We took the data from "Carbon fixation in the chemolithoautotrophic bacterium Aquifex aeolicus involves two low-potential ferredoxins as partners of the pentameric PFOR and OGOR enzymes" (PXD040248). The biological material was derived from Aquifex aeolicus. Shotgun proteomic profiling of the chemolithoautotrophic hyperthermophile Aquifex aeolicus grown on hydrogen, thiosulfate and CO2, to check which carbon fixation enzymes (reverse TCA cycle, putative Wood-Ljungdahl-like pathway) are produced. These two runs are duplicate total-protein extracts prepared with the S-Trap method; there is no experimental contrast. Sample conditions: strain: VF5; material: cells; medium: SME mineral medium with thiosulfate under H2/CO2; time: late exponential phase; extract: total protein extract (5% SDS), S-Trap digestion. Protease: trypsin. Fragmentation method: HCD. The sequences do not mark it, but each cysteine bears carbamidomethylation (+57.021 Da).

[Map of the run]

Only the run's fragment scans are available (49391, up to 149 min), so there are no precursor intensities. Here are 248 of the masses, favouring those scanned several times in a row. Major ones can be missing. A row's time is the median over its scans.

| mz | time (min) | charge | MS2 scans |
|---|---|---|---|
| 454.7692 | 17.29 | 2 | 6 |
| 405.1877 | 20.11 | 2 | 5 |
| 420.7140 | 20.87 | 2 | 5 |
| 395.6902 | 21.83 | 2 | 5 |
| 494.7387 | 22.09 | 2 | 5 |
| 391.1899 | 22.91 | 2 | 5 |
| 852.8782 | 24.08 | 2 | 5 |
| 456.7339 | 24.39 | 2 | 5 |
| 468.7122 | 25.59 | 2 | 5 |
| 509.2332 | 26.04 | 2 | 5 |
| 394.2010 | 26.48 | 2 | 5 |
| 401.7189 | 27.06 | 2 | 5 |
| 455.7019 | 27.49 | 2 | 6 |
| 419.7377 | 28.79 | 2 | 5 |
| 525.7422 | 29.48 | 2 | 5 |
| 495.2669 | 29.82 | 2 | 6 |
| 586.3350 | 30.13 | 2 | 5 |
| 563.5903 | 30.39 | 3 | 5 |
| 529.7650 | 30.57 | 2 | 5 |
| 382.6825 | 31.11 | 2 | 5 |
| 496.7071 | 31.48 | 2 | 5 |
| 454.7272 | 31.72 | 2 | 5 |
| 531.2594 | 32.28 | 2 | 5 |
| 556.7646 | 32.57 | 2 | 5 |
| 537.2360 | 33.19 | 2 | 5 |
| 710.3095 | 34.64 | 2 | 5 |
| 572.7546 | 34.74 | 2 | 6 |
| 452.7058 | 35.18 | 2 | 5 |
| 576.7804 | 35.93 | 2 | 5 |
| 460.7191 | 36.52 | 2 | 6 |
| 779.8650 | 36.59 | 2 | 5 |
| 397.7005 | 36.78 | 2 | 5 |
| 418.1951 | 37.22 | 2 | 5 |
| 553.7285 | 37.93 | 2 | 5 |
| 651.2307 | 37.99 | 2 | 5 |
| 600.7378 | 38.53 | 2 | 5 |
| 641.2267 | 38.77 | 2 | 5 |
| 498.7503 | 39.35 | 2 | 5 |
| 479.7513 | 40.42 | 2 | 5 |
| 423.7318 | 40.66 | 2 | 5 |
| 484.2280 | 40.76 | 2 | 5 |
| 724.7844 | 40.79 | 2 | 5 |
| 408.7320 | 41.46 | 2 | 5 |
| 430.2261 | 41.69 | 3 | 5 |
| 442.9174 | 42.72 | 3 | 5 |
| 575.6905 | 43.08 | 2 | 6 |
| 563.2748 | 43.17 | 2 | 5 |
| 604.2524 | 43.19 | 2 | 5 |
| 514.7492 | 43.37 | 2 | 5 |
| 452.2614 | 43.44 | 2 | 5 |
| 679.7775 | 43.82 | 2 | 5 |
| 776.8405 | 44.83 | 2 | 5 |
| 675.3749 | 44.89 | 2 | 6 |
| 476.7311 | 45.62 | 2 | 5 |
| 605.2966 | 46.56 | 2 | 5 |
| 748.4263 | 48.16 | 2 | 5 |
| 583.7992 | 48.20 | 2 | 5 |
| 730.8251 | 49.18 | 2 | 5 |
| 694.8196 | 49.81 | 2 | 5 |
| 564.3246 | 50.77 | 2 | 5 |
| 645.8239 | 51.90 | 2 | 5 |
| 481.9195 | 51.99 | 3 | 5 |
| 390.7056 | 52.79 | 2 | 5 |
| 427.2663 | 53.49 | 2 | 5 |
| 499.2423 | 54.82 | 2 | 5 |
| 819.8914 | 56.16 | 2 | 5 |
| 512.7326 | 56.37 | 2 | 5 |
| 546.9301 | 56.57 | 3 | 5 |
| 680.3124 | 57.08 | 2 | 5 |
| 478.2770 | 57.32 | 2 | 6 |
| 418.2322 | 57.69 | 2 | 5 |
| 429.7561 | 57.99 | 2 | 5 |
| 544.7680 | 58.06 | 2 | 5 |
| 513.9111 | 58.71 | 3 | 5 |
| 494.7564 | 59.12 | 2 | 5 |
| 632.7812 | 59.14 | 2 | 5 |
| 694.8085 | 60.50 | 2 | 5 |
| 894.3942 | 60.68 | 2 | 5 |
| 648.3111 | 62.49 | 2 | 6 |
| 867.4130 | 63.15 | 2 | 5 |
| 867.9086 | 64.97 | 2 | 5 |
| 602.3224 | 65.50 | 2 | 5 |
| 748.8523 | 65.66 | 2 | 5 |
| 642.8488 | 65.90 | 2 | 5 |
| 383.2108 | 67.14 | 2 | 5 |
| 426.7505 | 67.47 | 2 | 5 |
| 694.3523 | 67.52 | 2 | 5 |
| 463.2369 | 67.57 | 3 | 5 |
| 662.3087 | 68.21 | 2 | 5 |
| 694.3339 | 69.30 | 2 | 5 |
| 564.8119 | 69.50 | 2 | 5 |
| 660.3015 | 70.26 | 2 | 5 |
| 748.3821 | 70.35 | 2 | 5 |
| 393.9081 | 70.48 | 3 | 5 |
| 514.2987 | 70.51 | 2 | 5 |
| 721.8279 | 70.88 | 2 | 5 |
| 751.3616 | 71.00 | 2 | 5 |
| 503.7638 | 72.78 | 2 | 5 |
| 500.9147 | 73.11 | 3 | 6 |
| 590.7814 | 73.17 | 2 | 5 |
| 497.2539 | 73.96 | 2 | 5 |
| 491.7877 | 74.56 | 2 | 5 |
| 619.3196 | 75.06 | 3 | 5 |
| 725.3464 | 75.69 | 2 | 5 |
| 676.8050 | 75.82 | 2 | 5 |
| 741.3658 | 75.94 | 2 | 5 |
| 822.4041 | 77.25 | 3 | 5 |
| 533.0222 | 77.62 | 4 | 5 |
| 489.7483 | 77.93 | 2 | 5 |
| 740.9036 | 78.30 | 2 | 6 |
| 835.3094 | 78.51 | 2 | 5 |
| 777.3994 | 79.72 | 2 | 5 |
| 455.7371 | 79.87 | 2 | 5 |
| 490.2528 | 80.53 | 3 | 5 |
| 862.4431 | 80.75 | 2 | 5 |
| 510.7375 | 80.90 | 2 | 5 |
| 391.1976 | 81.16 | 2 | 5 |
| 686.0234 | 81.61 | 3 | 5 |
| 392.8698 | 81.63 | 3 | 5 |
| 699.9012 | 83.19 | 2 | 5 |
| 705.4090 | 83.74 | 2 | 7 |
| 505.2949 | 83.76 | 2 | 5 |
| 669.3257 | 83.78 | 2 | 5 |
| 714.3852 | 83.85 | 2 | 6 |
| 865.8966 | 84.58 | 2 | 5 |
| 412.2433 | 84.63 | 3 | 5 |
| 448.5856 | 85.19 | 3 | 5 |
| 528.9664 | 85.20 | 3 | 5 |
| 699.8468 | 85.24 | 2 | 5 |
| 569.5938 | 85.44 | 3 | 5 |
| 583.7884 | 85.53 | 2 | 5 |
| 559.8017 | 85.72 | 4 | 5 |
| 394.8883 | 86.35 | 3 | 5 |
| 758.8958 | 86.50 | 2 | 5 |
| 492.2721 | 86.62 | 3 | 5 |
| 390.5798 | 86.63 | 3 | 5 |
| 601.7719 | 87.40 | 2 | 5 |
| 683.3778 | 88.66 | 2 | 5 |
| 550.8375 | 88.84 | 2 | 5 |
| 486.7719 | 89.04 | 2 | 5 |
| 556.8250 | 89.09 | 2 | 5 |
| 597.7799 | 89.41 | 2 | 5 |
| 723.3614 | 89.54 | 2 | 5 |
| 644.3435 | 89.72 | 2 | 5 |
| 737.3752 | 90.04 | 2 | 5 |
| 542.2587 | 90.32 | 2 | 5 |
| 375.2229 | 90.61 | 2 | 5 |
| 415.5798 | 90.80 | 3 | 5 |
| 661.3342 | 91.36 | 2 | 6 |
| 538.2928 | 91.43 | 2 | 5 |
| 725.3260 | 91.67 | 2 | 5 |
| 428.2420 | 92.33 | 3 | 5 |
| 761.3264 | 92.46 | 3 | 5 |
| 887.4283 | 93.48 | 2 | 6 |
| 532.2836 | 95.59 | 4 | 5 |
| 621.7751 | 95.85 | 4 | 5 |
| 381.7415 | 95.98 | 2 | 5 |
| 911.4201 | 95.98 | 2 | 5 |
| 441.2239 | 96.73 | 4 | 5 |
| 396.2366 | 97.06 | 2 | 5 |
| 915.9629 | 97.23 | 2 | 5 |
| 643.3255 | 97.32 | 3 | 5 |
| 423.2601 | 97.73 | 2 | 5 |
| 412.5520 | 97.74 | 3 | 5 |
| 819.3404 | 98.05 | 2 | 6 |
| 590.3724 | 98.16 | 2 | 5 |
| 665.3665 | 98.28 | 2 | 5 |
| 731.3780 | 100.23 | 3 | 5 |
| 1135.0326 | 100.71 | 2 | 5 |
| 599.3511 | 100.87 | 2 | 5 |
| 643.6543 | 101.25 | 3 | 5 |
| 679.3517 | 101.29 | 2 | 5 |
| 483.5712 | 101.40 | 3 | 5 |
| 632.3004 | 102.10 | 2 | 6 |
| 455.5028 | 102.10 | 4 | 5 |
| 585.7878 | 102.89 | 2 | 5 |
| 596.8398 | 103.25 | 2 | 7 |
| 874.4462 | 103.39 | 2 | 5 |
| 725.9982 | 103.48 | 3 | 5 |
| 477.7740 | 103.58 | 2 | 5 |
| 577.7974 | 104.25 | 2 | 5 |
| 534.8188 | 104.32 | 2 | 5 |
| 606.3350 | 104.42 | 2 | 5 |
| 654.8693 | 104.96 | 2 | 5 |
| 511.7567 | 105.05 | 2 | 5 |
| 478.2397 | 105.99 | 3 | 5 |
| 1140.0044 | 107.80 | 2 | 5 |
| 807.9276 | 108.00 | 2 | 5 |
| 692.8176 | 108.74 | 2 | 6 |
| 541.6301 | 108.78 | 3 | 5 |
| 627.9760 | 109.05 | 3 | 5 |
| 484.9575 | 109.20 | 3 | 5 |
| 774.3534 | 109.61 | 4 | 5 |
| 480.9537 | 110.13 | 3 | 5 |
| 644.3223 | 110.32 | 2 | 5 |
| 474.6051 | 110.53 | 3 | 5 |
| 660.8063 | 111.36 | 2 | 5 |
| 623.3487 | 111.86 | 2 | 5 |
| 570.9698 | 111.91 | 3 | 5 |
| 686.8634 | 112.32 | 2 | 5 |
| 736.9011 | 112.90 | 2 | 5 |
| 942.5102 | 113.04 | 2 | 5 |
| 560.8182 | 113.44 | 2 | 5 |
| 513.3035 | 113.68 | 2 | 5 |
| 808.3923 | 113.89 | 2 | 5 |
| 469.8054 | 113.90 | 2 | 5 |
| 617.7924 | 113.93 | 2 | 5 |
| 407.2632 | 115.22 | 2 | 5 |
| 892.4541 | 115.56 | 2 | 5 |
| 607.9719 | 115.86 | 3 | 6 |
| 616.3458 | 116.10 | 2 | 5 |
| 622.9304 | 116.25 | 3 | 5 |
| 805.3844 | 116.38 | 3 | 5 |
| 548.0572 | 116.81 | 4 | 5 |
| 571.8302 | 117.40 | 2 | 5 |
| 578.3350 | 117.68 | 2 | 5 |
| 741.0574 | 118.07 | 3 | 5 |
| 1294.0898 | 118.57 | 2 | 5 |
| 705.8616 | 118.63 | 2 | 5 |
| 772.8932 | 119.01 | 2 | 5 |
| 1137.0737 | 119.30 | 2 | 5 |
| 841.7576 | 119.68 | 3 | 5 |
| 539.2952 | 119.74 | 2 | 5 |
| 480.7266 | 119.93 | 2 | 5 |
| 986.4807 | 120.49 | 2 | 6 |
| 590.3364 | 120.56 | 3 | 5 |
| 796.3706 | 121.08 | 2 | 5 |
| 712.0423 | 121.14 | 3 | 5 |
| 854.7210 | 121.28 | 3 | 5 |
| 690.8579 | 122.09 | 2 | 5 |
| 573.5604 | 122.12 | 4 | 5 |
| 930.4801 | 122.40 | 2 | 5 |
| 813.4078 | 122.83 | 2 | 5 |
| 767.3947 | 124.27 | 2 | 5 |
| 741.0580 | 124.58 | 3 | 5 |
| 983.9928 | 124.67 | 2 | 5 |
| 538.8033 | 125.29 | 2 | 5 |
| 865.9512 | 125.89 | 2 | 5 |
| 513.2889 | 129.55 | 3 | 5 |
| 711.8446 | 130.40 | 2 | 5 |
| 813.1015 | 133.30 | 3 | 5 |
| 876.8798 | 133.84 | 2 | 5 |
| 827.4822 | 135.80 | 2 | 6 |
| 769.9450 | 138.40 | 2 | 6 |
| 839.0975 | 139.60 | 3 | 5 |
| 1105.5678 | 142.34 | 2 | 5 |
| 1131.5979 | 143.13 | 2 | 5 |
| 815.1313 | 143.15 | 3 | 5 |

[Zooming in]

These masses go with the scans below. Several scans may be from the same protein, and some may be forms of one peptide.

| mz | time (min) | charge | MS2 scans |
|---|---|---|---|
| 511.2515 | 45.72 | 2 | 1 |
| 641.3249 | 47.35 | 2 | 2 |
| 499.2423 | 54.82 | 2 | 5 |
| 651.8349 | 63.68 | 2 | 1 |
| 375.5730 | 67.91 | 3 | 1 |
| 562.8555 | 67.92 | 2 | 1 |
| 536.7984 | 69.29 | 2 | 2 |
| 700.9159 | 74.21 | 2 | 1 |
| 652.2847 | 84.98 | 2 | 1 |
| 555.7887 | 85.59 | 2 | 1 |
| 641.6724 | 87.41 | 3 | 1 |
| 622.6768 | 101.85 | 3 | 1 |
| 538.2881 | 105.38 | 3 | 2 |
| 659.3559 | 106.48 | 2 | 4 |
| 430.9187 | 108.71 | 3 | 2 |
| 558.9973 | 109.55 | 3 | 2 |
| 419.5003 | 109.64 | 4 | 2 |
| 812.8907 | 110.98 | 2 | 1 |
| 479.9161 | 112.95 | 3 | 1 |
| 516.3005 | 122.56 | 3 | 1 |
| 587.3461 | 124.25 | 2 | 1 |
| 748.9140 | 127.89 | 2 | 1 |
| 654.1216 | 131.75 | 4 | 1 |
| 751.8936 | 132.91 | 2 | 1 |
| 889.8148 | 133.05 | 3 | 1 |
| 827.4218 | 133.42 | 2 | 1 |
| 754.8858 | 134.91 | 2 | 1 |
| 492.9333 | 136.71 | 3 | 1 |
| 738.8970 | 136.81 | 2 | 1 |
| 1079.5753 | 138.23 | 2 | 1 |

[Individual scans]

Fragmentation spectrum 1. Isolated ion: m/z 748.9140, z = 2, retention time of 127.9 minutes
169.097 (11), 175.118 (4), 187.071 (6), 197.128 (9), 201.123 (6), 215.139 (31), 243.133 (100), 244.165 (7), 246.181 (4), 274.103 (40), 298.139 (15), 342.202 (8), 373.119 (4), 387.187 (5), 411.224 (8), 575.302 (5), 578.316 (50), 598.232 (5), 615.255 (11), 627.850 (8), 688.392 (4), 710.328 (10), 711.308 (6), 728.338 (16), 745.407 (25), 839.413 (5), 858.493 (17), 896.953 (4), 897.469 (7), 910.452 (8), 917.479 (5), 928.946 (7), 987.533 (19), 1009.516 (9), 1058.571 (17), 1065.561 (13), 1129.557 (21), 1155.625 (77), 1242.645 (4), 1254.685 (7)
Fragment annotation: [(169.097, "int(PA)"), (197.128, "int(VP)"), (215.139, "a2"), (243.133, "b2"), (246.181, "y2"), (298.139, "int(PAE)"), (342.202, "b3"), (411.224, "int(PAEL)"), (575.302, "y5"), (578.316, "y11^2"), (627.850, "y12^2"), (688.392, "y6"), (745.407, "y7"), (858.493, "y8"), (987.533, "y9"), (1058.571, "y10"), (1155.625, "y11"), (1254.685, "y12")]
Peptide call: LEVPAELGLEEAVK (prob. 0.99)
Probable co-eluting peptide: SGELPDCNKLPDTYFM[Oxidation]LVK (3+, m/z 748.36): b3 274.103, b4 387.187, y7 917.479, y9 1129.557, y10 1242.645

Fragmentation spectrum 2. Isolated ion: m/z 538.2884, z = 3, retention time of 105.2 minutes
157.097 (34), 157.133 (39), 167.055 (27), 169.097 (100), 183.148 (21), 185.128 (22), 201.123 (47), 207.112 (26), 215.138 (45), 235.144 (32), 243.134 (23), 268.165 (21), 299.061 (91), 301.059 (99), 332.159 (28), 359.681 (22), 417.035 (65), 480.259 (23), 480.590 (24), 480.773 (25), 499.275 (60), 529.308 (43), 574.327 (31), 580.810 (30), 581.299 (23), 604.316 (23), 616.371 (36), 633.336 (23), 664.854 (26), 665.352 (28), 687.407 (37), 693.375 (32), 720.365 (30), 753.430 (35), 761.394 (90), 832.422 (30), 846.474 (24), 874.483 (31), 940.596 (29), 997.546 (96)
Fragment annotation: [(157.097, "b2"), (332.159, "int(PAY)"), (499.275, "y9^2"), (580.810, "y10^2"), (616.371, "y6"), (664.854, "y12^2"), (665.352, "y12^2 iso1"), (720.365, "y13-NH3^2"), (753.430, "y7"), (997.546, "y9")]
Peptide call: GVQPAYPFHGIEGLK (prob. 0.90)

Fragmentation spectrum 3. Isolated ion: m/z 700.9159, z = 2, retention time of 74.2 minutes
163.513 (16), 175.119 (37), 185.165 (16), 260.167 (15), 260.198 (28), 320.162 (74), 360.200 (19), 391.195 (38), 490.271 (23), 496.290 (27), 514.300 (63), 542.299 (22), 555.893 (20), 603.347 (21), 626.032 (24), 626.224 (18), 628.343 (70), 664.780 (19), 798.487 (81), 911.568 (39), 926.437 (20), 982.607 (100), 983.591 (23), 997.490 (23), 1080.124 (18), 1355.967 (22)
Fragment annotation: [(320.162, "b3"), (490.271, "b5"), (514.300, "y5"), (603.347, "b6"), (798.487, "y8"), (911.568, "y9"), (982.607, "y10")]
Peptide call: VGYVAIVGKPNVGK (prob. 0.90)

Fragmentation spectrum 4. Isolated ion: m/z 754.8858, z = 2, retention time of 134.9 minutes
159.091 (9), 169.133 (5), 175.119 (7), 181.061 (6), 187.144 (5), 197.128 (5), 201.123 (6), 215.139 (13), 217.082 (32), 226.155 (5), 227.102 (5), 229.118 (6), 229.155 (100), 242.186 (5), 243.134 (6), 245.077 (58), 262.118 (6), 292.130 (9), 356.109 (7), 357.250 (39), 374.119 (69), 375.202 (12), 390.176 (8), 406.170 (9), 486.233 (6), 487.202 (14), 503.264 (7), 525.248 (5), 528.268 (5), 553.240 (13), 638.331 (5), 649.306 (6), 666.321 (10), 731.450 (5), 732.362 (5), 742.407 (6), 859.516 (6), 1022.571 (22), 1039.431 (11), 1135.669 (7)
Fragment annotation: [(215.139, "int(EI-CO)"), (217.082, "a2"), (226.155, "int(KP)"), (229.155, "y2"), (242.186, "int(IK)"), (243.134, "int(EI)"), (245.077, "b2"), (262.118, "int(NF)"), (292.130, "int(YQ)"), (356.109, "b3-H2O"), (357.250, "y3"), (374.119, "b3"), (375.202, "int(NFI)"), (390.176, "int(QNF)"), (406.170, "int(YQN)"), (487.202, "b4"), (503.264, "int(QNFI)"), (553.240, "int(YQNF)"), (731.450, "y6"), (859.516, "y7"), (1022.571, "y8"), (1039.431, "b8"), (1135.669, "y9")]
Peptide call: DEEIYQNFIKPL (prob. 0.99)

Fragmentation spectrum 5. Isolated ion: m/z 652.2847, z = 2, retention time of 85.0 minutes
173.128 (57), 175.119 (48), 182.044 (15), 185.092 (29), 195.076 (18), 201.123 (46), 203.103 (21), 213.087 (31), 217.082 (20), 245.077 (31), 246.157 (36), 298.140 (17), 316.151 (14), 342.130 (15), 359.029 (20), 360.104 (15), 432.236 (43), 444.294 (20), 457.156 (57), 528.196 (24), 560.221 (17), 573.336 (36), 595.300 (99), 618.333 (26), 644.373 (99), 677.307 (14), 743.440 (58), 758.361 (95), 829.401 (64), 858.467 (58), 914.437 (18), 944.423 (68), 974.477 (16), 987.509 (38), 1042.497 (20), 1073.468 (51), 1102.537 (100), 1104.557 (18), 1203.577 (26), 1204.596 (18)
Fragment annotation: [(175.119, "y1"), (203.103, "a2"), (213.087, "b2-H2O"), (217.082, "int(ED-CO)"), (245.077, "int(ED)"), (246.157, "y2"), (342.130, "b3-H2O"), (432.236, "y3"), (457.156, "b4-H2O"), (528.196, "b5-H2O"), (595.300, "y4"), (758.361, "y5"), (829.401, "y6"), (944.423, "y7"), (1073.468, "y8")]
Peptide call: ETEDAYYWAR (prob. 0.99)

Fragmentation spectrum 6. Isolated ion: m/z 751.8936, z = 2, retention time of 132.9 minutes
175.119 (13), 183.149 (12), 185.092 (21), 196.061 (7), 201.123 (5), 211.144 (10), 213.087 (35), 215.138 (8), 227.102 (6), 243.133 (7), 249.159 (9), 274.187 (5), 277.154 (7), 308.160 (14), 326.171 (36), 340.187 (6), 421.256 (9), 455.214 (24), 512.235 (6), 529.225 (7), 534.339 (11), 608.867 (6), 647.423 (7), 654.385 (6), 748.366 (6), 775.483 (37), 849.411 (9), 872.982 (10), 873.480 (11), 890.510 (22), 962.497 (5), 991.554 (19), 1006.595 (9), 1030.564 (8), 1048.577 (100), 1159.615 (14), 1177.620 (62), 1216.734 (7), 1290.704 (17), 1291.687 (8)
Fragment annotation: [(175.119, "y1"), (183.149, "int(PL-CO)"), (185.092, "a2"), (211.144, "int(PL)"), (213.087, "b2"), (215.138, "int(LE-CO)"), (243.133, "int(LE)"), (274.187, "y2"), (308.160, "b3-H2O"), (326.171, "b3"), (340.187, "int(PLE)"), (421.256, "y3"), (455.214, "b4"), (512.235, "b5"), (534.339, "y4"), (647.423, "y5"), (775.483, "y7"), (873.480, "y8-NH3"), (890.510, "y8"), (991.554, "y9"), (1030.564, "y10-H2O"), (1048.577, "y10"), (1159.615, "y11-H2O"), (1177.620, "y11"), (1290.704, "y12")]
Peptide call: DPLEGTDGAILFVR (prob. 0.99)

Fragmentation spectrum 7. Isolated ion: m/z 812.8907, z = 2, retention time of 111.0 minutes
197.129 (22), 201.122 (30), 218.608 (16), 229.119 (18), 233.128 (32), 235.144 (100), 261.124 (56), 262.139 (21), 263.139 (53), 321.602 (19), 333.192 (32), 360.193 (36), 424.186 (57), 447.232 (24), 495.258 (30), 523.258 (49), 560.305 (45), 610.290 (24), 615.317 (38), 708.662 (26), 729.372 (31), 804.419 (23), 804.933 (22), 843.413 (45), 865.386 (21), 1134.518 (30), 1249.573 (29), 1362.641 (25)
Fragment annotation: [(201.122, "int(LD-CO)"), (229.119, "int(LD)"), (235.144, "a2"), (263.139, "b2"), (333.192, "y2"), (447.232, "y3"), (615.317, "y5"), (729.372, "y6"), (843.413, "y7"), (1134.518, "y9"), (1249.573, "y10"), (1362.641, "y11")]
Peptide call: VYLDQYNNPANWK (prob. 0.99)

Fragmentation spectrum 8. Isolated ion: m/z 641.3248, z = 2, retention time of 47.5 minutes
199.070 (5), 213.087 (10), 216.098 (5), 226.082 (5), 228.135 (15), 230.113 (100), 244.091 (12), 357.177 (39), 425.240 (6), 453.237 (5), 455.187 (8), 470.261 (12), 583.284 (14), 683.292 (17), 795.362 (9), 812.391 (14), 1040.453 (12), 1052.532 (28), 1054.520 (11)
Fragment annotation: [(213.087, "y2-NH3"), (216.098, "int(NE-CO)"), (226.082, "int(NE-H2O)"), (228.135, "b2"), (230.113, "y2"), (244.091, "int(NE)"), (357.177, "b3"), (453.237, "b4-NH3"), (455.187, "int(PGDAN)"), (470.261, "b4"), (795.362, "y8-NH3"), (812.391, "y8"), (1052.532, "b10"), (1054.520, "y10")]
Peptide call: INEIKPGDANPN (prob. 0.80)

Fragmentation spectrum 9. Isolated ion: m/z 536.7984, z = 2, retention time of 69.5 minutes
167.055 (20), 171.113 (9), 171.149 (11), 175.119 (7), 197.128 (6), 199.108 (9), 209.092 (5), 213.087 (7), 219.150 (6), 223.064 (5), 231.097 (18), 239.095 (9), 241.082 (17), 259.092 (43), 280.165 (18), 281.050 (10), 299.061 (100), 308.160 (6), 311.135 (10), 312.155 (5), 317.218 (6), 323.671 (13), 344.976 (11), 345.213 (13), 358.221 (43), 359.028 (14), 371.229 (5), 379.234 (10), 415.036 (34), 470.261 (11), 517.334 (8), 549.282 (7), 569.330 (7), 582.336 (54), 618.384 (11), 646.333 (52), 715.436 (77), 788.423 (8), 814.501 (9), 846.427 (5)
Fragment annotation: [(231.097, "a2"), (241.082, "b2-H2O"), (259.092, "b2"), (317.218, "y3"), (358.221, "y7^2"), (371.229, "int(SIAV)"), (470.261, "int(PTSIA)"), (517.334, "y5"), (569.330, "int(PTSIAV)"), (618.384, "y6"), (715.436, "y7"), (814.501, "y8")]
Peptide call: EEVPTSIAVK (prob. 0.99)

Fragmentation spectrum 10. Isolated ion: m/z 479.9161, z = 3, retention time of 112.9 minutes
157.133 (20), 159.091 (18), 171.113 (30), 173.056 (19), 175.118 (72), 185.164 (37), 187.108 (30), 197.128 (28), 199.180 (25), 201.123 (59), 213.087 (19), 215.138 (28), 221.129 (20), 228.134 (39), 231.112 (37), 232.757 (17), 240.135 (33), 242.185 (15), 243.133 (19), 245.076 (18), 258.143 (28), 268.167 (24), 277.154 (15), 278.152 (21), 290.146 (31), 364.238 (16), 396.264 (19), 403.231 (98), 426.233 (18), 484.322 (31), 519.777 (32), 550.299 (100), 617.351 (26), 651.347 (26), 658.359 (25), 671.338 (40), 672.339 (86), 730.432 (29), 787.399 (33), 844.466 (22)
Fragment annotation: [(175.118, "y1"), (268.167, "int(PGI)"), (290.146, "y2"), (396.264, "b4"), (403.231, "y3"), (550.299, "y4"), (651.347, "y5"), (658.359, "b6"), (787.399, "b7")]
Peptide call: KPGIFDETFLDR (prob. 0.99)

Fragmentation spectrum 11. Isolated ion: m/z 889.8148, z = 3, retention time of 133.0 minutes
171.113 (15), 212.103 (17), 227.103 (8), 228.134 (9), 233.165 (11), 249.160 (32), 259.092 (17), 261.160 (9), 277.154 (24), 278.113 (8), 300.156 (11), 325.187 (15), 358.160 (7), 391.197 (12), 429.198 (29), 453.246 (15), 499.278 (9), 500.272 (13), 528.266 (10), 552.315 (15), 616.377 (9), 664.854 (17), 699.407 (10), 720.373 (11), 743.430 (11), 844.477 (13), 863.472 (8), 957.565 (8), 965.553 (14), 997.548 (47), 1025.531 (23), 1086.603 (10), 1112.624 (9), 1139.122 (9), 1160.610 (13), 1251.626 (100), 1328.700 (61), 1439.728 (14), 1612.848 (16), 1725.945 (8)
Against scan 2, the neutral mass is about 1054.58 Da heavier. Recurring here: that scan's y9, y9^2 and y12^2.
Fragment annotation: [(171.113, "int(IG)"), (212.103, "int(NP)"), (228.134, "int(NI)"), (249.160, "a2"), (277.154, "b2"), (278.113, "int(YN)"), (300.156, "int(GIE)"), (325.187, "int(PNI)"), (391.197, "b3"), (453.246, "int(PNIQ)"), (499.278, "y9^2"), (552.315, "int(PNIQV)"), (664.854, "y12^2"), (720.373, "y13-NH3^2"), (863.472, "y16^2"), (997.548, "y9"), (1139.122, "y21^2"), (1160.610, "y10"), (1328.700, "y12"), (1439.728, "y13-NH3"), (1612.848, "y15"), (1725.945, "y16")]
Peptide call: IYNPNIQVIGVQPAYPFHGIEGLK (prob. 0.90)

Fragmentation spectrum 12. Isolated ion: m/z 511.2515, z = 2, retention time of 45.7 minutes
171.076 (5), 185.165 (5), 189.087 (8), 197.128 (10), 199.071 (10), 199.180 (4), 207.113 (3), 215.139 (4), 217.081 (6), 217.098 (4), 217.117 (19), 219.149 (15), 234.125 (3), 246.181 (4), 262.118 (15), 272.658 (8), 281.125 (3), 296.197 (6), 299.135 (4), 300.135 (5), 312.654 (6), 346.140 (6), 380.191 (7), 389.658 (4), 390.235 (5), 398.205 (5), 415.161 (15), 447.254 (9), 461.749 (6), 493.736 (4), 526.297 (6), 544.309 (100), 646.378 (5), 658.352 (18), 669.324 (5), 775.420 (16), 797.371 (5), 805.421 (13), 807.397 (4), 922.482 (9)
Fragment annotation: [(189.087, "a2"), (199.071, "b2-H2O"), (217.081, "b2"), (234.125, "int(FN-CO)"), (246.181, "y2"), (262.118, "int(FN)"), (272.658, "y6^2"), (299.135, "int(PGGS)"), (346.140, "b3-H2O"), (390.235, "y4"), (398.205, "int(PGGSV)"), (447.254, "y5"), (526.297, "y6-H2O"), (544.309, "y6"), (658.352, "y7"), (805.421, "y8")]
Peptide call: ESFNPGGSVK (prob. 0.99)

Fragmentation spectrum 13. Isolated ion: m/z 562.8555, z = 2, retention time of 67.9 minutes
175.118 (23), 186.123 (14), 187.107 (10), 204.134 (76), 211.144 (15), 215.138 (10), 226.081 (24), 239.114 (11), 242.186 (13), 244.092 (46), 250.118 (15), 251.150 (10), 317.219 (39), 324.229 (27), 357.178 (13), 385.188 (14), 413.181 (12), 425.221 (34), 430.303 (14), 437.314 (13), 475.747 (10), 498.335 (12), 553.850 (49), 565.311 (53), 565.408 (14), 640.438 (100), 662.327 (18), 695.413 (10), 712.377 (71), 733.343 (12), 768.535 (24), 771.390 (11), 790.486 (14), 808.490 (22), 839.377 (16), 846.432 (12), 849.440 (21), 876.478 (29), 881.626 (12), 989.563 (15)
Fragment annotation: [(186.123, "y2-H2O"), (187.107, "y2-NH3"), (204.134, "y2"), (211.144, "int(PI)"), (226.081, "b2-H2O"), (242.186, "int(LK)"), (244.092, "b2"), (317.219, "y3"), (324.229, "int(PII)"), (357.178, "b3"), (430.303, "y4"), (437.314, "int(PIII)"), (498.335, "y9^2"), (553.850, "precursor-H2O^2"), (640.438, "y6"), (695.413, "b6"), (768.535, "y7"), (790.486, "b7-H2O"), (808.490, "b7"), (881.626, "y8")]
Peptide call: ENLKPIIIGK (prob. 0.99)

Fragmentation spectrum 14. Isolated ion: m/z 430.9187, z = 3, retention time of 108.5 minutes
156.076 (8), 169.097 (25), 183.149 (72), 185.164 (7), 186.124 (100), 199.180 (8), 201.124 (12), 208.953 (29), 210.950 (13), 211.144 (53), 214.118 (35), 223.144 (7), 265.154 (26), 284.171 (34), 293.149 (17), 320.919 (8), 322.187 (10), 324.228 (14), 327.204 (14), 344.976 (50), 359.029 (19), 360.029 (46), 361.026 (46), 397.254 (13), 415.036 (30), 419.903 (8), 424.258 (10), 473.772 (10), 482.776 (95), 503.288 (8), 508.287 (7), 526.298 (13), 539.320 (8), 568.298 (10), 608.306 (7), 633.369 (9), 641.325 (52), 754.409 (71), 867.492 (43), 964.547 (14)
Fragment annotation: [(183.149, "int(LP-CO)"), (186.124, "a2"), (211.144, "int(LP)"), (214.118, "b2"), (284.171, "y2"), (322.187, "y8^3"), (324.228, "int(LPL)"), (327.204, "b3"), (397.254, "y3"), (424.258, "b4"), (473.772, "y8-H2O^2"), (482.776, "y8^2"), (508.287, "y4-H2O"), (526.298, "y4"), (539.320, "y9^2"), (568.298, "int(PLIDE)"), (641.325, "y5"), (754.409, "y6"), (867.492, "y7"), (964.547, "y8")]
Peptide call: NVLPLIDEIHK (prob. 0.99)

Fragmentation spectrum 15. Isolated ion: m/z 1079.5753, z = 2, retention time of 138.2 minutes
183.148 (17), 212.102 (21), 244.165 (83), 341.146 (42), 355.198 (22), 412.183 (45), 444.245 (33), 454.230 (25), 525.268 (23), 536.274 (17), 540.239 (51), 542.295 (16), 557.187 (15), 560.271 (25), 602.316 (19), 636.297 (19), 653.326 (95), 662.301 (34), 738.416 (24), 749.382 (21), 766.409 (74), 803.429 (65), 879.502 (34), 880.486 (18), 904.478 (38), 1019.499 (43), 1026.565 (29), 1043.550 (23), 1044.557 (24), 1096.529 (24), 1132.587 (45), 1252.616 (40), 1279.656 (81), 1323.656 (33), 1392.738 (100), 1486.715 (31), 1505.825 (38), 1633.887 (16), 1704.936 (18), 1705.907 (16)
Fragment annotation: [(183.148, "a2"), (212.102, "int(PN)"), (244.165, "y2"), (341.146, "int(PNE)"), (355.198, "y3-H2O"), (412.183, "int(PNEA)"), (454.230, "b4"), (525.268, "b5"), (536.274, "y4"), (540.239, "int(PNEAQ)"), (560.271, "int(PGIYE)"), (636.297, "b6-NH3"), (653.326, "b6"), (738.416, "a7"), (749.382, "b7-NH3"), (766.409, "b7"), (803.429, "y7"), (879.502, "b8"), (904.478, "y8"), (1019.499, "y9"), (1026.565, "b9"), (1132.587, "y10"), (1279.656, "y11"), (1392.738, "y12"), (1505.825, "y13"), (1633.887, "y14"), (1704.936, "y15")]
Peptide call: IPNEAQIIFLDTPGIYEPK (prob. 0.99)

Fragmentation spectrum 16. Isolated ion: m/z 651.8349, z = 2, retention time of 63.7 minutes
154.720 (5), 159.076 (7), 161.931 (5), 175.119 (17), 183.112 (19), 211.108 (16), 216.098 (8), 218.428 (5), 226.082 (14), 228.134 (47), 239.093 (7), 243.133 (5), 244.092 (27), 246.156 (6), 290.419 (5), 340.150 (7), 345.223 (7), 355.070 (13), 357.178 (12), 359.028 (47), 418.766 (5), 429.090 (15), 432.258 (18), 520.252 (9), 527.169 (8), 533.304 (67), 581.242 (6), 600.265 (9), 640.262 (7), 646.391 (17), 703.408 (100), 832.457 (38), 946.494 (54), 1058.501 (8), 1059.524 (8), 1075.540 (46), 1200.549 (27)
Fragment annotation: [(175.119, "y1"), (211.108, "b2-NH3"), (216.098, "int(NE-CO)"), (226.082, "int(NE-H2O)"), (228.134, "b2"), (244.092, "int(NE)"), (246.156, "y2"), (340.150, "b3-NH3"), (345.223, "y3"), (357.178, "b3"), (432.258, "y4"), (533.304, "y5"), (600.265, "b5"), (640.262, "b6-NH3"), (646.391, "y6"), (703.408, "y7"), (832.457, "y8"), (946.494, "y9"), (1058.501, "y10-NH3"), (1075.540, "y10")]
Peptide call: LNENEGITSVAR (prob. 0.99)

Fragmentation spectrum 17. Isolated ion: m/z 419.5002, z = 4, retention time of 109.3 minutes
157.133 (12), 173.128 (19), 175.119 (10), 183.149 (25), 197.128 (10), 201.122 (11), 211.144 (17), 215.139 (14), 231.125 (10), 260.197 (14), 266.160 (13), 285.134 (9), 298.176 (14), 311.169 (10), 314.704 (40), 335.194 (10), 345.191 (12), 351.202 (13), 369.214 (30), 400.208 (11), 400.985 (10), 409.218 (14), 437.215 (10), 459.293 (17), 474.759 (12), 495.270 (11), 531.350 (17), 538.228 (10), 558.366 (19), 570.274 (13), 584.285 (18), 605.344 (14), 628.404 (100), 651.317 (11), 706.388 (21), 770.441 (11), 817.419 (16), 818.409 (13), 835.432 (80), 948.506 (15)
Fragment annotation: [(183.149, "int(PI-CO)"), (197.128, "int(VP)"), (201.122, "y4-NH3^2"), (211.144, "int(PI)"), (215.139, "int(LT)"), (260.197, "y2"), (266.160, "b2"), (298.176, "int(PIS)"), (314.704, "y6^2"), (369.214, "int(PISA)"), (409.218, "b7-H2O^2"), (474.759, "b8^2"), (531.350, "y5"), (570.274, "int(PELTE)"), (605.344, "b5"), (628.404, "y6"), (706.388, "b6"), (817.419, "b7-H2O"), (818.409, "b7-NH3"), (835.432, "b7"), (948.506, "b8")]
Peptide call: KHPELTEIVPISALK (prob. 0.99)

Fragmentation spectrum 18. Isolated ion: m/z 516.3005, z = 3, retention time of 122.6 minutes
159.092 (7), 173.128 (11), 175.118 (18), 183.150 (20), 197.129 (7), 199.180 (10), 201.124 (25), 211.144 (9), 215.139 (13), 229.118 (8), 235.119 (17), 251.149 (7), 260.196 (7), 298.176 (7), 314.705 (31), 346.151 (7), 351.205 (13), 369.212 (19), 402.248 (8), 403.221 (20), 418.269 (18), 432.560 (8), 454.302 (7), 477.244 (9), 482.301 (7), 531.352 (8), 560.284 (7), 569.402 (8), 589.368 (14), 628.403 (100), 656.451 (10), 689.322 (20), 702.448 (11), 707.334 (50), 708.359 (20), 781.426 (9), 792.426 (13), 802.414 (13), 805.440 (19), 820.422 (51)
Compared with scan 17, the neutral mass is about 128.09 Da lighter. Shared peaks include that scan's y2, y5, y6 and y6^2. Moved by the same mass: that scan's b5 to 477.244 (b4 here), b7 to 707.334 (b6 here), b8 to 820.422 (b7 here).
Fragment annotation: [(183.150, "int(PI-CO)"), (197.129, "int(VP)"), (201.124, "y4-NH3^2"), (211.144, "int(PI)"), (215.139, "int(LT)"), (235.119, "b2"), (260.196, "y2"), (298.176, "int(PIS)"), (314.705, "y6^2"), (346.151, "b3-H2O"), (369.212, "int(PISA)"), (418.269, "y4"), (477.244, "b4"), (531.352, "y5"), (560.284, "b5-H2O"), (628.403, "y6"), (689.322, "b6-H2O"), (707.334, "b6"), (792.426, "a7"), (802.414, "b7-H2O"), (820.422, "b7")]
Peptide call: HPELTEIVPISALK (prob. 0.99)

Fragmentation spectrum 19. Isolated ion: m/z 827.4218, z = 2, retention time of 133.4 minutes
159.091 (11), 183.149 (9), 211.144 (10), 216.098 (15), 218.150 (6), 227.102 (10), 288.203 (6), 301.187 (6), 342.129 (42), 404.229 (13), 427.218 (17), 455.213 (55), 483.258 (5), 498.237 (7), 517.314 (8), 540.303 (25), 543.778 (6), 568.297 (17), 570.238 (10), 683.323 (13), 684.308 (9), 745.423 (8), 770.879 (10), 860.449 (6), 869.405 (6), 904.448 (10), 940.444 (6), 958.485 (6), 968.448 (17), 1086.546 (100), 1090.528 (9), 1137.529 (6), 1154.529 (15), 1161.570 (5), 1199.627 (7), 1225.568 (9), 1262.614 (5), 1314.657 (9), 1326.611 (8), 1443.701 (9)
Fragment annotation: [(159.091, "imm W"), (183.149, "a2"), (211.144, "b2"), (218.150, "y2"), (227.102, "int(PE)"), (342.129, "int(PED)"), (404.229, "y3"), (427.218, "a4"), (455.213, "b4"), (517.314, "y4"), (540.303, "a5"), (543.778, "y9^2"), (568.297, "b5"), (570.238, "int(PEDVE)"), (683.323, "int(PEDVEI)"), (745.423, "y6"), (770.879, "y13^2"), (860.449, "y7"), (1086.546, "y9"), (1137.529, "b10"), (1199.627, "y10"), (1314.657, "y11"), (1443.701, "y12")]
Peptide call: LPEDIPEDVEIWAK (prob. 0.99)

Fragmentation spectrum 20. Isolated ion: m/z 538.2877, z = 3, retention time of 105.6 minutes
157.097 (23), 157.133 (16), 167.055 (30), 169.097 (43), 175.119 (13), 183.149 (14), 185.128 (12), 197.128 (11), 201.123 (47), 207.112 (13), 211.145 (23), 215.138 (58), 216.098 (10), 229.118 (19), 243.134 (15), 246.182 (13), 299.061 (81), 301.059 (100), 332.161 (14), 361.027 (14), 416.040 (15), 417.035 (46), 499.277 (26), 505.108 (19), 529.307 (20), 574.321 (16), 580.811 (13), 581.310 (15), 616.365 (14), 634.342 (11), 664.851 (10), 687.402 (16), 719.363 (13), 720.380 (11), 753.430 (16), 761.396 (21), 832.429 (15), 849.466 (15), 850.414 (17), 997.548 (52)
The same precursor as scan 2 and at about the same time. Recurring here: that scan's b2, y6, y7, y9, y9^2, y10^2 and y12^2.
Fragment annotation: [(157.097, "b2"), (499.277, "y9^2"), (580.811, "y10^2"), (581.310, "y10^2 iso1"), (616.365, "y6"), (664.851, "y12^2"), (720.380, "y13-NH3^2"), (753.430, "y7"), (997.548, "y9")]
Peptide call: GVQPAYPFHGIEGLK (prob. 0.90)

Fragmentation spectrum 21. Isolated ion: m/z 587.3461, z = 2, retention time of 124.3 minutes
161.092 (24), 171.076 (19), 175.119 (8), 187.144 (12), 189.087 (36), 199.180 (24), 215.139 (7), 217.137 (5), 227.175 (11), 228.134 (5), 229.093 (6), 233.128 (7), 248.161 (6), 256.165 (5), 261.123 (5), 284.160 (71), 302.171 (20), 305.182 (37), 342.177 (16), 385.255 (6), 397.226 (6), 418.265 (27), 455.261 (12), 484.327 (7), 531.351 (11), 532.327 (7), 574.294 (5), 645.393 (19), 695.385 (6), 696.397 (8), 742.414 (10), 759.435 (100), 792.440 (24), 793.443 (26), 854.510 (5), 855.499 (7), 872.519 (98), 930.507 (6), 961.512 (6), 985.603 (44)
Fragment annotation: [(161.092, "a2"), (171.076, "b2-H2O"), (187.144, "int(TL-CO)"), (189.087, "b2"), (199.180, "int(LL-CO)"), (215.139, "int(TL)"), (227.175, "int(LL)"), (228.134, "int(LN)"), (229.093, "int(NN)"), (248.161, "y2"), (284.160, "b3-H2O"), (302.171, "b3"), (305.182, "y3"), (342.177, "int(LNN)"), (418.265, "y4"), (455.261, "int(LLNN)"), (531.351, "y5"), (645.393, "y6"), (742.414, "y7-NH3"), (759.435, "y7"), (854.510, "y8-H2O"), (855.499, "y8-NH3"), (872.519, "y8"), (985.603, "y9")]
Peptide call: STLLNNLLGTK (prob. 0.99)

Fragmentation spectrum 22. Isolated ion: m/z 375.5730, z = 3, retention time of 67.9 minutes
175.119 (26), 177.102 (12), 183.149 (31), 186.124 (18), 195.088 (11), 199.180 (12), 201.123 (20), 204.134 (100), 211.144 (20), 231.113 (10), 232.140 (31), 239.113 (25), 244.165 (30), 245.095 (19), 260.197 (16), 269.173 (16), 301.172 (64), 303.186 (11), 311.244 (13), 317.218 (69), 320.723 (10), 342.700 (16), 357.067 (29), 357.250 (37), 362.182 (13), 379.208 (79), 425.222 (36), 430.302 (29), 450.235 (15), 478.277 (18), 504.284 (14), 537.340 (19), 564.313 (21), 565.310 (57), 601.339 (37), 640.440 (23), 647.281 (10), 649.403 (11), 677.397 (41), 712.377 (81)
The same neutral mass as scan 13, at another charge and at about the same time. Shared peaks include that scan's y2, y3, y4 and y6.
Fragment annotation: [(186.124, "y2-H2O"), (204.134, "y2"), (317.218, "y3"), (320.723, "y6^2"), (430.302, "y4"), (564.313, "b5-H2O"), (640.440, "y6"), (677.397, "b6-H2O")]
Peptide call: ENLKPIIIGK (prob. 0.90)

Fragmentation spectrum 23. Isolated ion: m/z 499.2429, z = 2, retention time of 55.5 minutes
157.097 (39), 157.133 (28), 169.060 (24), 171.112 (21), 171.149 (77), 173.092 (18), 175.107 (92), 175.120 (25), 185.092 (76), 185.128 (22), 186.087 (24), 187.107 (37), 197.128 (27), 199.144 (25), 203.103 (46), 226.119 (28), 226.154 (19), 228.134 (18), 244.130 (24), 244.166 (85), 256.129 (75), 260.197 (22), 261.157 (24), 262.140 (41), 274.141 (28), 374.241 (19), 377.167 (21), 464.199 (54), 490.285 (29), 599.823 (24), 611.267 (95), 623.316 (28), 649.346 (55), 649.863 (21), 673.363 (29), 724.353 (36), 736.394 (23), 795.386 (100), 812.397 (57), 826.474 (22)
Fragment annotation: [(157.133, "int(AL-CO)"), (173.092, "int(TA)"), (175.107, "a2"), (185.092, "b2-H2O"), (185.128, "int(AL)"), (203.103, "b2"), (244.130, "y2-H2O"), (256.129, "b3-H2O"), (262.140, "y2"), (274.141, "b3"), (377.167, "y3"), (464.199, "y4"), (611.267, "y5"), (724.353, "y6"), (795.386, "y7")]
Peptide call: TTALFSDKD (prob. 0.90)

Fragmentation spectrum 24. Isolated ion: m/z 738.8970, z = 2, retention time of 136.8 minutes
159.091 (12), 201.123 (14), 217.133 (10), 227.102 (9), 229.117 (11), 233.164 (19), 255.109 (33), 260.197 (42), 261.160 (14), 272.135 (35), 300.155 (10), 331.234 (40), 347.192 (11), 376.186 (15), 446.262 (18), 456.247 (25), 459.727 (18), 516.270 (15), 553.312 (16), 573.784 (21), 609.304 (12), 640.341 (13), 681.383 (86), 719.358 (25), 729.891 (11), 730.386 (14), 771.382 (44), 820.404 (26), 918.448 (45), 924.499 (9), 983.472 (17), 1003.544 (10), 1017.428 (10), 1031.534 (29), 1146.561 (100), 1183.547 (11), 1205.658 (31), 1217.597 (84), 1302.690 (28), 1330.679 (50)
Fragment annotation: [(201.123, "int(LS)"), (229.117, "int(LD)"), (255.109, "b2-NH3"), (260.197, "y2"), (272.135, "b2"), (300.155, "int(LDA)"), (331.234, "y3"), (376.186, "int(FLD)"), (446.262, "y4"), (459.727, "b8^2"), (516.270, "b9^2"), (553.312, "b5"), (573.784, "b10^2"), (609.304, "b11^2"), (640.341, "b6"), (681.383, "y12^2"), (729.891, "precursor-H2O^2"), (730.386, "precursor-NH3^2"), (771.382, "b7"), (918.448, "b8"), (1003.544, "a9"), (1031.534, "b9"), (1146.561, "b10"), (1205.658, "y11"), (1217.597, "b11"), (1302.690, "a12"), (1330.679, "b12")]
Peptide call: DRPALSMFLDALK (prob. 0.99)
Probable co-eluting peptide: LFTTPEGWVAEYTGSDIAEK (3+, m/z 738.69): b2 261.160, y3 347.192, y7 719.358, y8 820.404, y9 983.472, y11 1183.547

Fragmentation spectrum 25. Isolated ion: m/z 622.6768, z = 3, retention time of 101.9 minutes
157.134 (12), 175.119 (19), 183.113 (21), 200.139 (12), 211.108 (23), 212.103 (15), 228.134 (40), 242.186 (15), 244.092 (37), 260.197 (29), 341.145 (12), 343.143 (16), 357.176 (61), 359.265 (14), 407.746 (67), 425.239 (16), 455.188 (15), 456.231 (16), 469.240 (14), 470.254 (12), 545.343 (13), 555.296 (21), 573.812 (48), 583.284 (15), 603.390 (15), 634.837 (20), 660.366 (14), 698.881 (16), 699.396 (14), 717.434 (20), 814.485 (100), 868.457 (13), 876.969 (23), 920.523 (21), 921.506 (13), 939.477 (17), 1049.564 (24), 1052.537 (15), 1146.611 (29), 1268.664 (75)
Fragment annotation: [(200.139, "a2"), (211.108, "b2-NH3"), (212.103, "int(NP)"), (228.134, "b2"), (242.186, "y2-H2O"), (244.092, "int(NE)"), (260.197, "y2"), (341.145, "int(PGDA)"), (343.143, "int(PNM)"), (357.176, "b3"), (359.265, "y3"), (407.746, "y7^2"), (455.188, "int(PGDAN)"), (456.231, "int(PNML)"), (555.296, "int(PNMLV)"), (603.390, "y5"), (634.837, "y12^2"), (698.881, "y13^2"), (717.434, "y6"), (814.485, "y7"), (868.457, "y16-NH3^2"), (876.969, "y16^2"), (1052.537, "b10"), (1268.664, "y12")]
Peptide call: INEIKPGDANPNMLVIK (prob. 0.99)

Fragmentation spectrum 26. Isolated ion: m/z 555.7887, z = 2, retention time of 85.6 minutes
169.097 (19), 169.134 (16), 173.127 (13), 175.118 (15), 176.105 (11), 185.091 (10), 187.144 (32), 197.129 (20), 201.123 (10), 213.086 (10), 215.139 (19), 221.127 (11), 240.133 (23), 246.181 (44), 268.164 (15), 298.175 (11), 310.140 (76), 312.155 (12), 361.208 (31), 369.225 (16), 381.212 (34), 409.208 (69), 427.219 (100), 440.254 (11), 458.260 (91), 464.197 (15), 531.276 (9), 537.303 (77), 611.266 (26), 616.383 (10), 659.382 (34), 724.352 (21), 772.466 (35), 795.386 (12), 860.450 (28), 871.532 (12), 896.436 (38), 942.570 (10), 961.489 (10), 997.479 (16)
Against scan 23, this peptide measures about 113.09 Da heavier. Recurring here: scan 23's y4, y5, y6 and y7.
Fragment annotation: [(187.144, "a2"), (197.129, "b2-H2O"), (215.139, "b2"), (298.175, "b3-H2O"), (464.197, "y4"), (611.266, "y5"), (724.352, "y6"), (795.386, "y7"), (896.436, "y8"), (997.479, "y9")]
Peptide call: LTTALFSDKD (prob. 0.99)

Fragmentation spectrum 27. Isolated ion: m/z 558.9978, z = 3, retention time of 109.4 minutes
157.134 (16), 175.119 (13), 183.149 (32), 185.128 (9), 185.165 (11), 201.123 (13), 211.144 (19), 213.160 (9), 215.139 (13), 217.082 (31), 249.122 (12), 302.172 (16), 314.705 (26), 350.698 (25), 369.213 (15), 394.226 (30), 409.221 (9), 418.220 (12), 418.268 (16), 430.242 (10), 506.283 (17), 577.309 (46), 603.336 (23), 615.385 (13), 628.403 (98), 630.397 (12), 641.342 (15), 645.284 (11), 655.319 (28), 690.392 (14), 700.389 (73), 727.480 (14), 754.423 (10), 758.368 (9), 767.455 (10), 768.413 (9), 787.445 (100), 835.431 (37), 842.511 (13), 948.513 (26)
The same neutral mass as scan 17, in a different charge state and at about the same time. The peaks in common include that scan's b7, b8, y6 and y6^2.
Fragment annotation: [(201.123, "y4-NH3^2"), (314.705, "y6^2"), (369.213, "int(PISA)"), (418.220, "b7^2"), (418.268, "y4"), (628.403, "y6"), (835.431, "b7"), (948.513, "b8")]
Peptide call: KHPELTEIVPISALK (prob. 0.90)

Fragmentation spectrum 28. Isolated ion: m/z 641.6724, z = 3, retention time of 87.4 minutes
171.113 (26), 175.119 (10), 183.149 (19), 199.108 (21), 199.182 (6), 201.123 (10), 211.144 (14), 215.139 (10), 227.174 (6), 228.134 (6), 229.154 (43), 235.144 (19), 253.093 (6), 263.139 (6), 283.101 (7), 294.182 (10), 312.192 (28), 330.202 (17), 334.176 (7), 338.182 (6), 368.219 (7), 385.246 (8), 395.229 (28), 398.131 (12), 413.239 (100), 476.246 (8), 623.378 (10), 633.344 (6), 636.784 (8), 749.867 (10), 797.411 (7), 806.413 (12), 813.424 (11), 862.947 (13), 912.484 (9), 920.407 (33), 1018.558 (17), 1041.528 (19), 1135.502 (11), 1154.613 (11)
Fragment annotation: [(171.113, "a2"), (199.108, "b2"), (294.182, "b3-H2O"), (312.192, "b3"), (338.182, "int(IHS)"), (476.246, "y4"), (636.784, "y11^2"), (749.867, "y13^2"), (797.411, "y14-H2O^2"), (806.413, "y14^2"), (862.947, "y15^2"), (920.407, "y8"), (1135.502, "y10")]
Peptide call: TPIILIHSQPTMDSQNK (prob. 0.90)

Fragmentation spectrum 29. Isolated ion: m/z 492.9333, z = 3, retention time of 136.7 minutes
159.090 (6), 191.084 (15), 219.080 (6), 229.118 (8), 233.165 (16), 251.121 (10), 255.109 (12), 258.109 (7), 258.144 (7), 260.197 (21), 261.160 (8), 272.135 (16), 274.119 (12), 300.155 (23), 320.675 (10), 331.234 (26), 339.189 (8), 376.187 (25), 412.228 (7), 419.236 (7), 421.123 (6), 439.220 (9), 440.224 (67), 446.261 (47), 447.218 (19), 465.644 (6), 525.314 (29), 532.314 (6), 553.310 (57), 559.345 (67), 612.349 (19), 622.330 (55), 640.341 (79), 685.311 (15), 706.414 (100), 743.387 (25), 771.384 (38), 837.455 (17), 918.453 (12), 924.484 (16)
The same neutral mass as scan 24, in a different charge state and at about the same time. Recurring here: that scan's b2, b5, b6, b7, b8, y2, y3 and y4.
Fragment annotation: [(191.084, "int(SM-CO)"), (219.080, "int(SM)"), (229.118, "int(LD)"), (233.165, "int(FL-CO)"), (255.109, "b2-NH3"), (260.197, "y2"), (261.160, "int(FL)"), (272.135, "b2"), (300.155, "int(LDA)"), (320.675, "b6^2"), (331.234, "y3"), (376.187, "int(FLD)"), (412.228, "a4"), (440.224, "b4"), (446.261, "y4"), (525.314, "a5"), (553.310, "b5"), (559.345, "y5"), (612.349, "a6"), (622.330, "b6-H2O"), (640.341, "b6"), (706.414, "y6"), (743.387, "a7"), (771.384, "b7"), (837.455, "y7"), (918.453, "b8"), (924.484, "y8")]
Peptide call: DRPALSMFLDALK (prob. 0.99)

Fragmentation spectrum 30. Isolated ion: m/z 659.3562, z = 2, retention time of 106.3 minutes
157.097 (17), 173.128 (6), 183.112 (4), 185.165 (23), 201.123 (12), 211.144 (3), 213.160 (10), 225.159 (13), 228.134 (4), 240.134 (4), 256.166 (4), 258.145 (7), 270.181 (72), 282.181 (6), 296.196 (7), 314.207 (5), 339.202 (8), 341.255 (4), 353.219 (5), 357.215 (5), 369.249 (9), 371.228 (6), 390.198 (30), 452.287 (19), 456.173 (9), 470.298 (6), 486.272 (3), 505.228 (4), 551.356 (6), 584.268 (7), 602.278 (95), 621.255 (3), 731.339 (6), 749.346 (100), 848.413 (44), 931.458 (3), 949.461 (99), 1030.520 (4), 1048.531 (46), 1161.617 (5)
Fragment annotation: [(157.097, "b2"), (173.128, "int(VT-CO)"), (183.112, "int(VT-H2O)"), (185.165, "int(VI-CO)"), (201.123, "int(VT)"), (213.160, "int(VI)"), (258.145, "y2-H2O"), (270.181, "b3"), (296.196, "int(IVT-H2O)"), (314.207, "int(IVT)"), (341.255, "a4"), (369.249, "b4"), (390.198, "y4"), (452.287, "b5-H2O"), (456.173, "int(PDGGE)"), (470.298, "b5"), (505.228, "y5"), (551.356, "b6-H2O"), (584.268, "y6-H2O"), (602.278, "y6"), (731.339, "y7-H2O"), (749.346, "y7"), (848.413, "y8"), (931.458, "y9-H2O"), (949.461, "y9"), (1030.520, "y10-H2O"), (1048.531, "y10"), (1161.617, "y11")]
Peptide call: GVIVTVFPDGGEK (prob. 0.99)

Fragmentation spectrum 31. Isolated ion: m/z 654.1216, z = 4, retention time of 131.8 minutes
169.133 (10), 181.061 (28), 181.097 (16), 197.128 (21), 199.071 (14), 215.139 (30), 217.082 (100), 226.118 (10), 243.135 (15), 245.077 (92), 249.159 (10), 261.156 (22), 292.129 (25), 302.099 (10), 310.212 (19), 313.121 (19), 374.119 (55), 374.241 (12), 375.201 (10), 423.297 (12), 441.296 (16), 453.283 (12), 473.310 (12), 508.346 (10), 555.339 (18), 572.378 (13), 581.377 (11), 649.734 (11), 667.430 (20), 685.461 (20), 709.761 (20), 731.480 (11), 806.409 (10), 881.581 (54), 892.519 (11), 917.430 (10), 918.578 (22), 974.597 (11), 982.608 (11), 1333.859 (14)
Against scan 4, this peptide measures about 1104.70 Da heavier. The peaks in common include scan 4's b2 and b3. Shifted by that mass: scan 4's y2 to 1333.859 (y12 here).
Fragment annotation: [(169.133, "int(PV-CO)"), (197.128, "int(PV)"), (215.139, "int(EI-CO)"), (217.082, "a2"), (243.135, "int(EI)"), (245.077, "b2"), (261.156, "y2"), (292.129, "int(YQ)"), (310.212, "int(PVI)"), (374.119, "b3"), (374.241, "y3"), (375.201, "int(NFI)"), (441.296, "y8^2"), (453.283, "int(KPLN)"), (473.310, "y4"), (572.378, "y5"), (667.430, "y12^2"), (685.461, "y6"), (709.761, "y18^3"), (731.480, "y13^2"), (881.581, "y8"), (918.578, "y16^2"), (982.608, "y17^2"), (1333.859, "y12")]
Peptide call: DEEIYQNFIKPLNKPVIVVINK (prob. 0.99)

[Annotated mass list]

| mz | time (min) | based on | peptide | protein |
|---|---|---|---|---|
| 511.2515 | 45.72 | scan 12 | ESFNPGGSVK | cysM |
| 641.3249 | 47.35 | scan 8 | INEIKPGDANPN (uncertain) | era, if the peptide is right |
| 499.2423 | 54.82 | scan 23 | TTALFSDKD | cysM |
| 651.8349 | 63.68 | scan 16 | LNENEGITSVAR | NurA domain-containing protein (O67105) |
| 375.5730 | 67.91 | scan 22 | ENLKPIIIGK | era |
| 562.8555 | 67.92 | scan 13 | ENLKPIIIGK | era |
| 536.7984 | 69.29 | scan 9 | EEVPTSIAVK | era |
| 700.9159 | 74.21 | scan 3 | VGYVAIVGKPNVGK | era |
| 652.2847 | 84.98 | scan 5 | ETEDAYYWAR | cysM |
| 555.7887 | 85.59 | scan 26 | LTTALFSDKD | cysM |
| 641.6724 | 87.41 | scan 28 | TPIILIHSQPTMDSQNK | NurA domain-containing protein (O67105) |
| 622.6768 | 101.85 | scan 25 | INEIKPGDANPNMLVIK | era |
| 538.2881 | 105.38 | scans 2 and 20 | GVQPAYPFHGIEGLK | cysM |
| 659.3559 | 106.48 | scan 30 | GVIVTVFPDGGEK | cysM |
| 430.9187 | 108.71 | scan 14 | NVLPLIDEIHK | era |
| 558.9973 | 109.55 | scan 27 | KHPELTEIVPISALK | era |
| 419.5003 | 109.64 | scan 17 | KHPELTEIVPISALK | era |
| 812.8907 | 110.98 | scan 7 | VYLDQYNNPANWK | cysM |
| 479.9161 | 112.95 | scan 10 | KPGIFDETFLDR | cysM |
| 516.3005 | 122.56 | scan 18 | HPELTEIVPISALK | era |
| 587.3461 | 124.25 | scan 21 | STLLNNLLGTK | era |
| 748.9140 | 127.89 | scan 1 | LEVPAELGLEEAVK | NurA domain-containing protein (O67105) |
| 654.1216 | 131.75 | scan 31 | DEEIYQNFIKPLNKPVIVVINK | era |
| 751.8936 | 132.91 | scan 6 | DPLEGTDGAILFVR | cysM |
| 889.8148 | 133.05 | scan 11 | IYNPNIQVIGVQPAYPFHGIEGLK | cysM |
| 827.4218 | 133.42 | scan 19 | LPEDIPEDVEIWAK | cysM |
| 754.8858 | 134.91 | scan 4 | DEEIYQNFIKPL | era |
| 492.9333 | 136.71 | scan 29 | DRPALSMFLDALK | cysM |
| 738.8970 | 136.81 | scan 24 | DRPALSMFLDALK | cysM |
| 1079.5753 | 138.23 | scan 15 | IPNEAQIIFLDTPGIYEPK | era |

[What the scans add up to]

- Scans 1, 16 and 28: 3 peptides of NurA domain-containing protein (aq_977, O67105). These scans cover residues 224-240 and 251-276 of its 334 residues.
- Scans 2, 5, 6, 7, 10, 11, 12, 19, 20, 23, 24, 26, 29 and 30: 12 peptides of Cysteine synthase (cysM, O67507). These scans cover residues 41-54, 56-78, 138-151, 162-174, 214-237, 244-255, 260-269, 304-316 and 318-327 of its 327 residues.
- Scans 3, 4, 9, 13, 14, 15, 17, 18, 21, 22, 25, 27 and 31: 11 peptides of GTPase Era (era, O67800). These scans cover residues 3-27, 48-66, 103-124, 133-158, 208-234 and 242-251 of its 301 residues. Scan 8 may belong here too.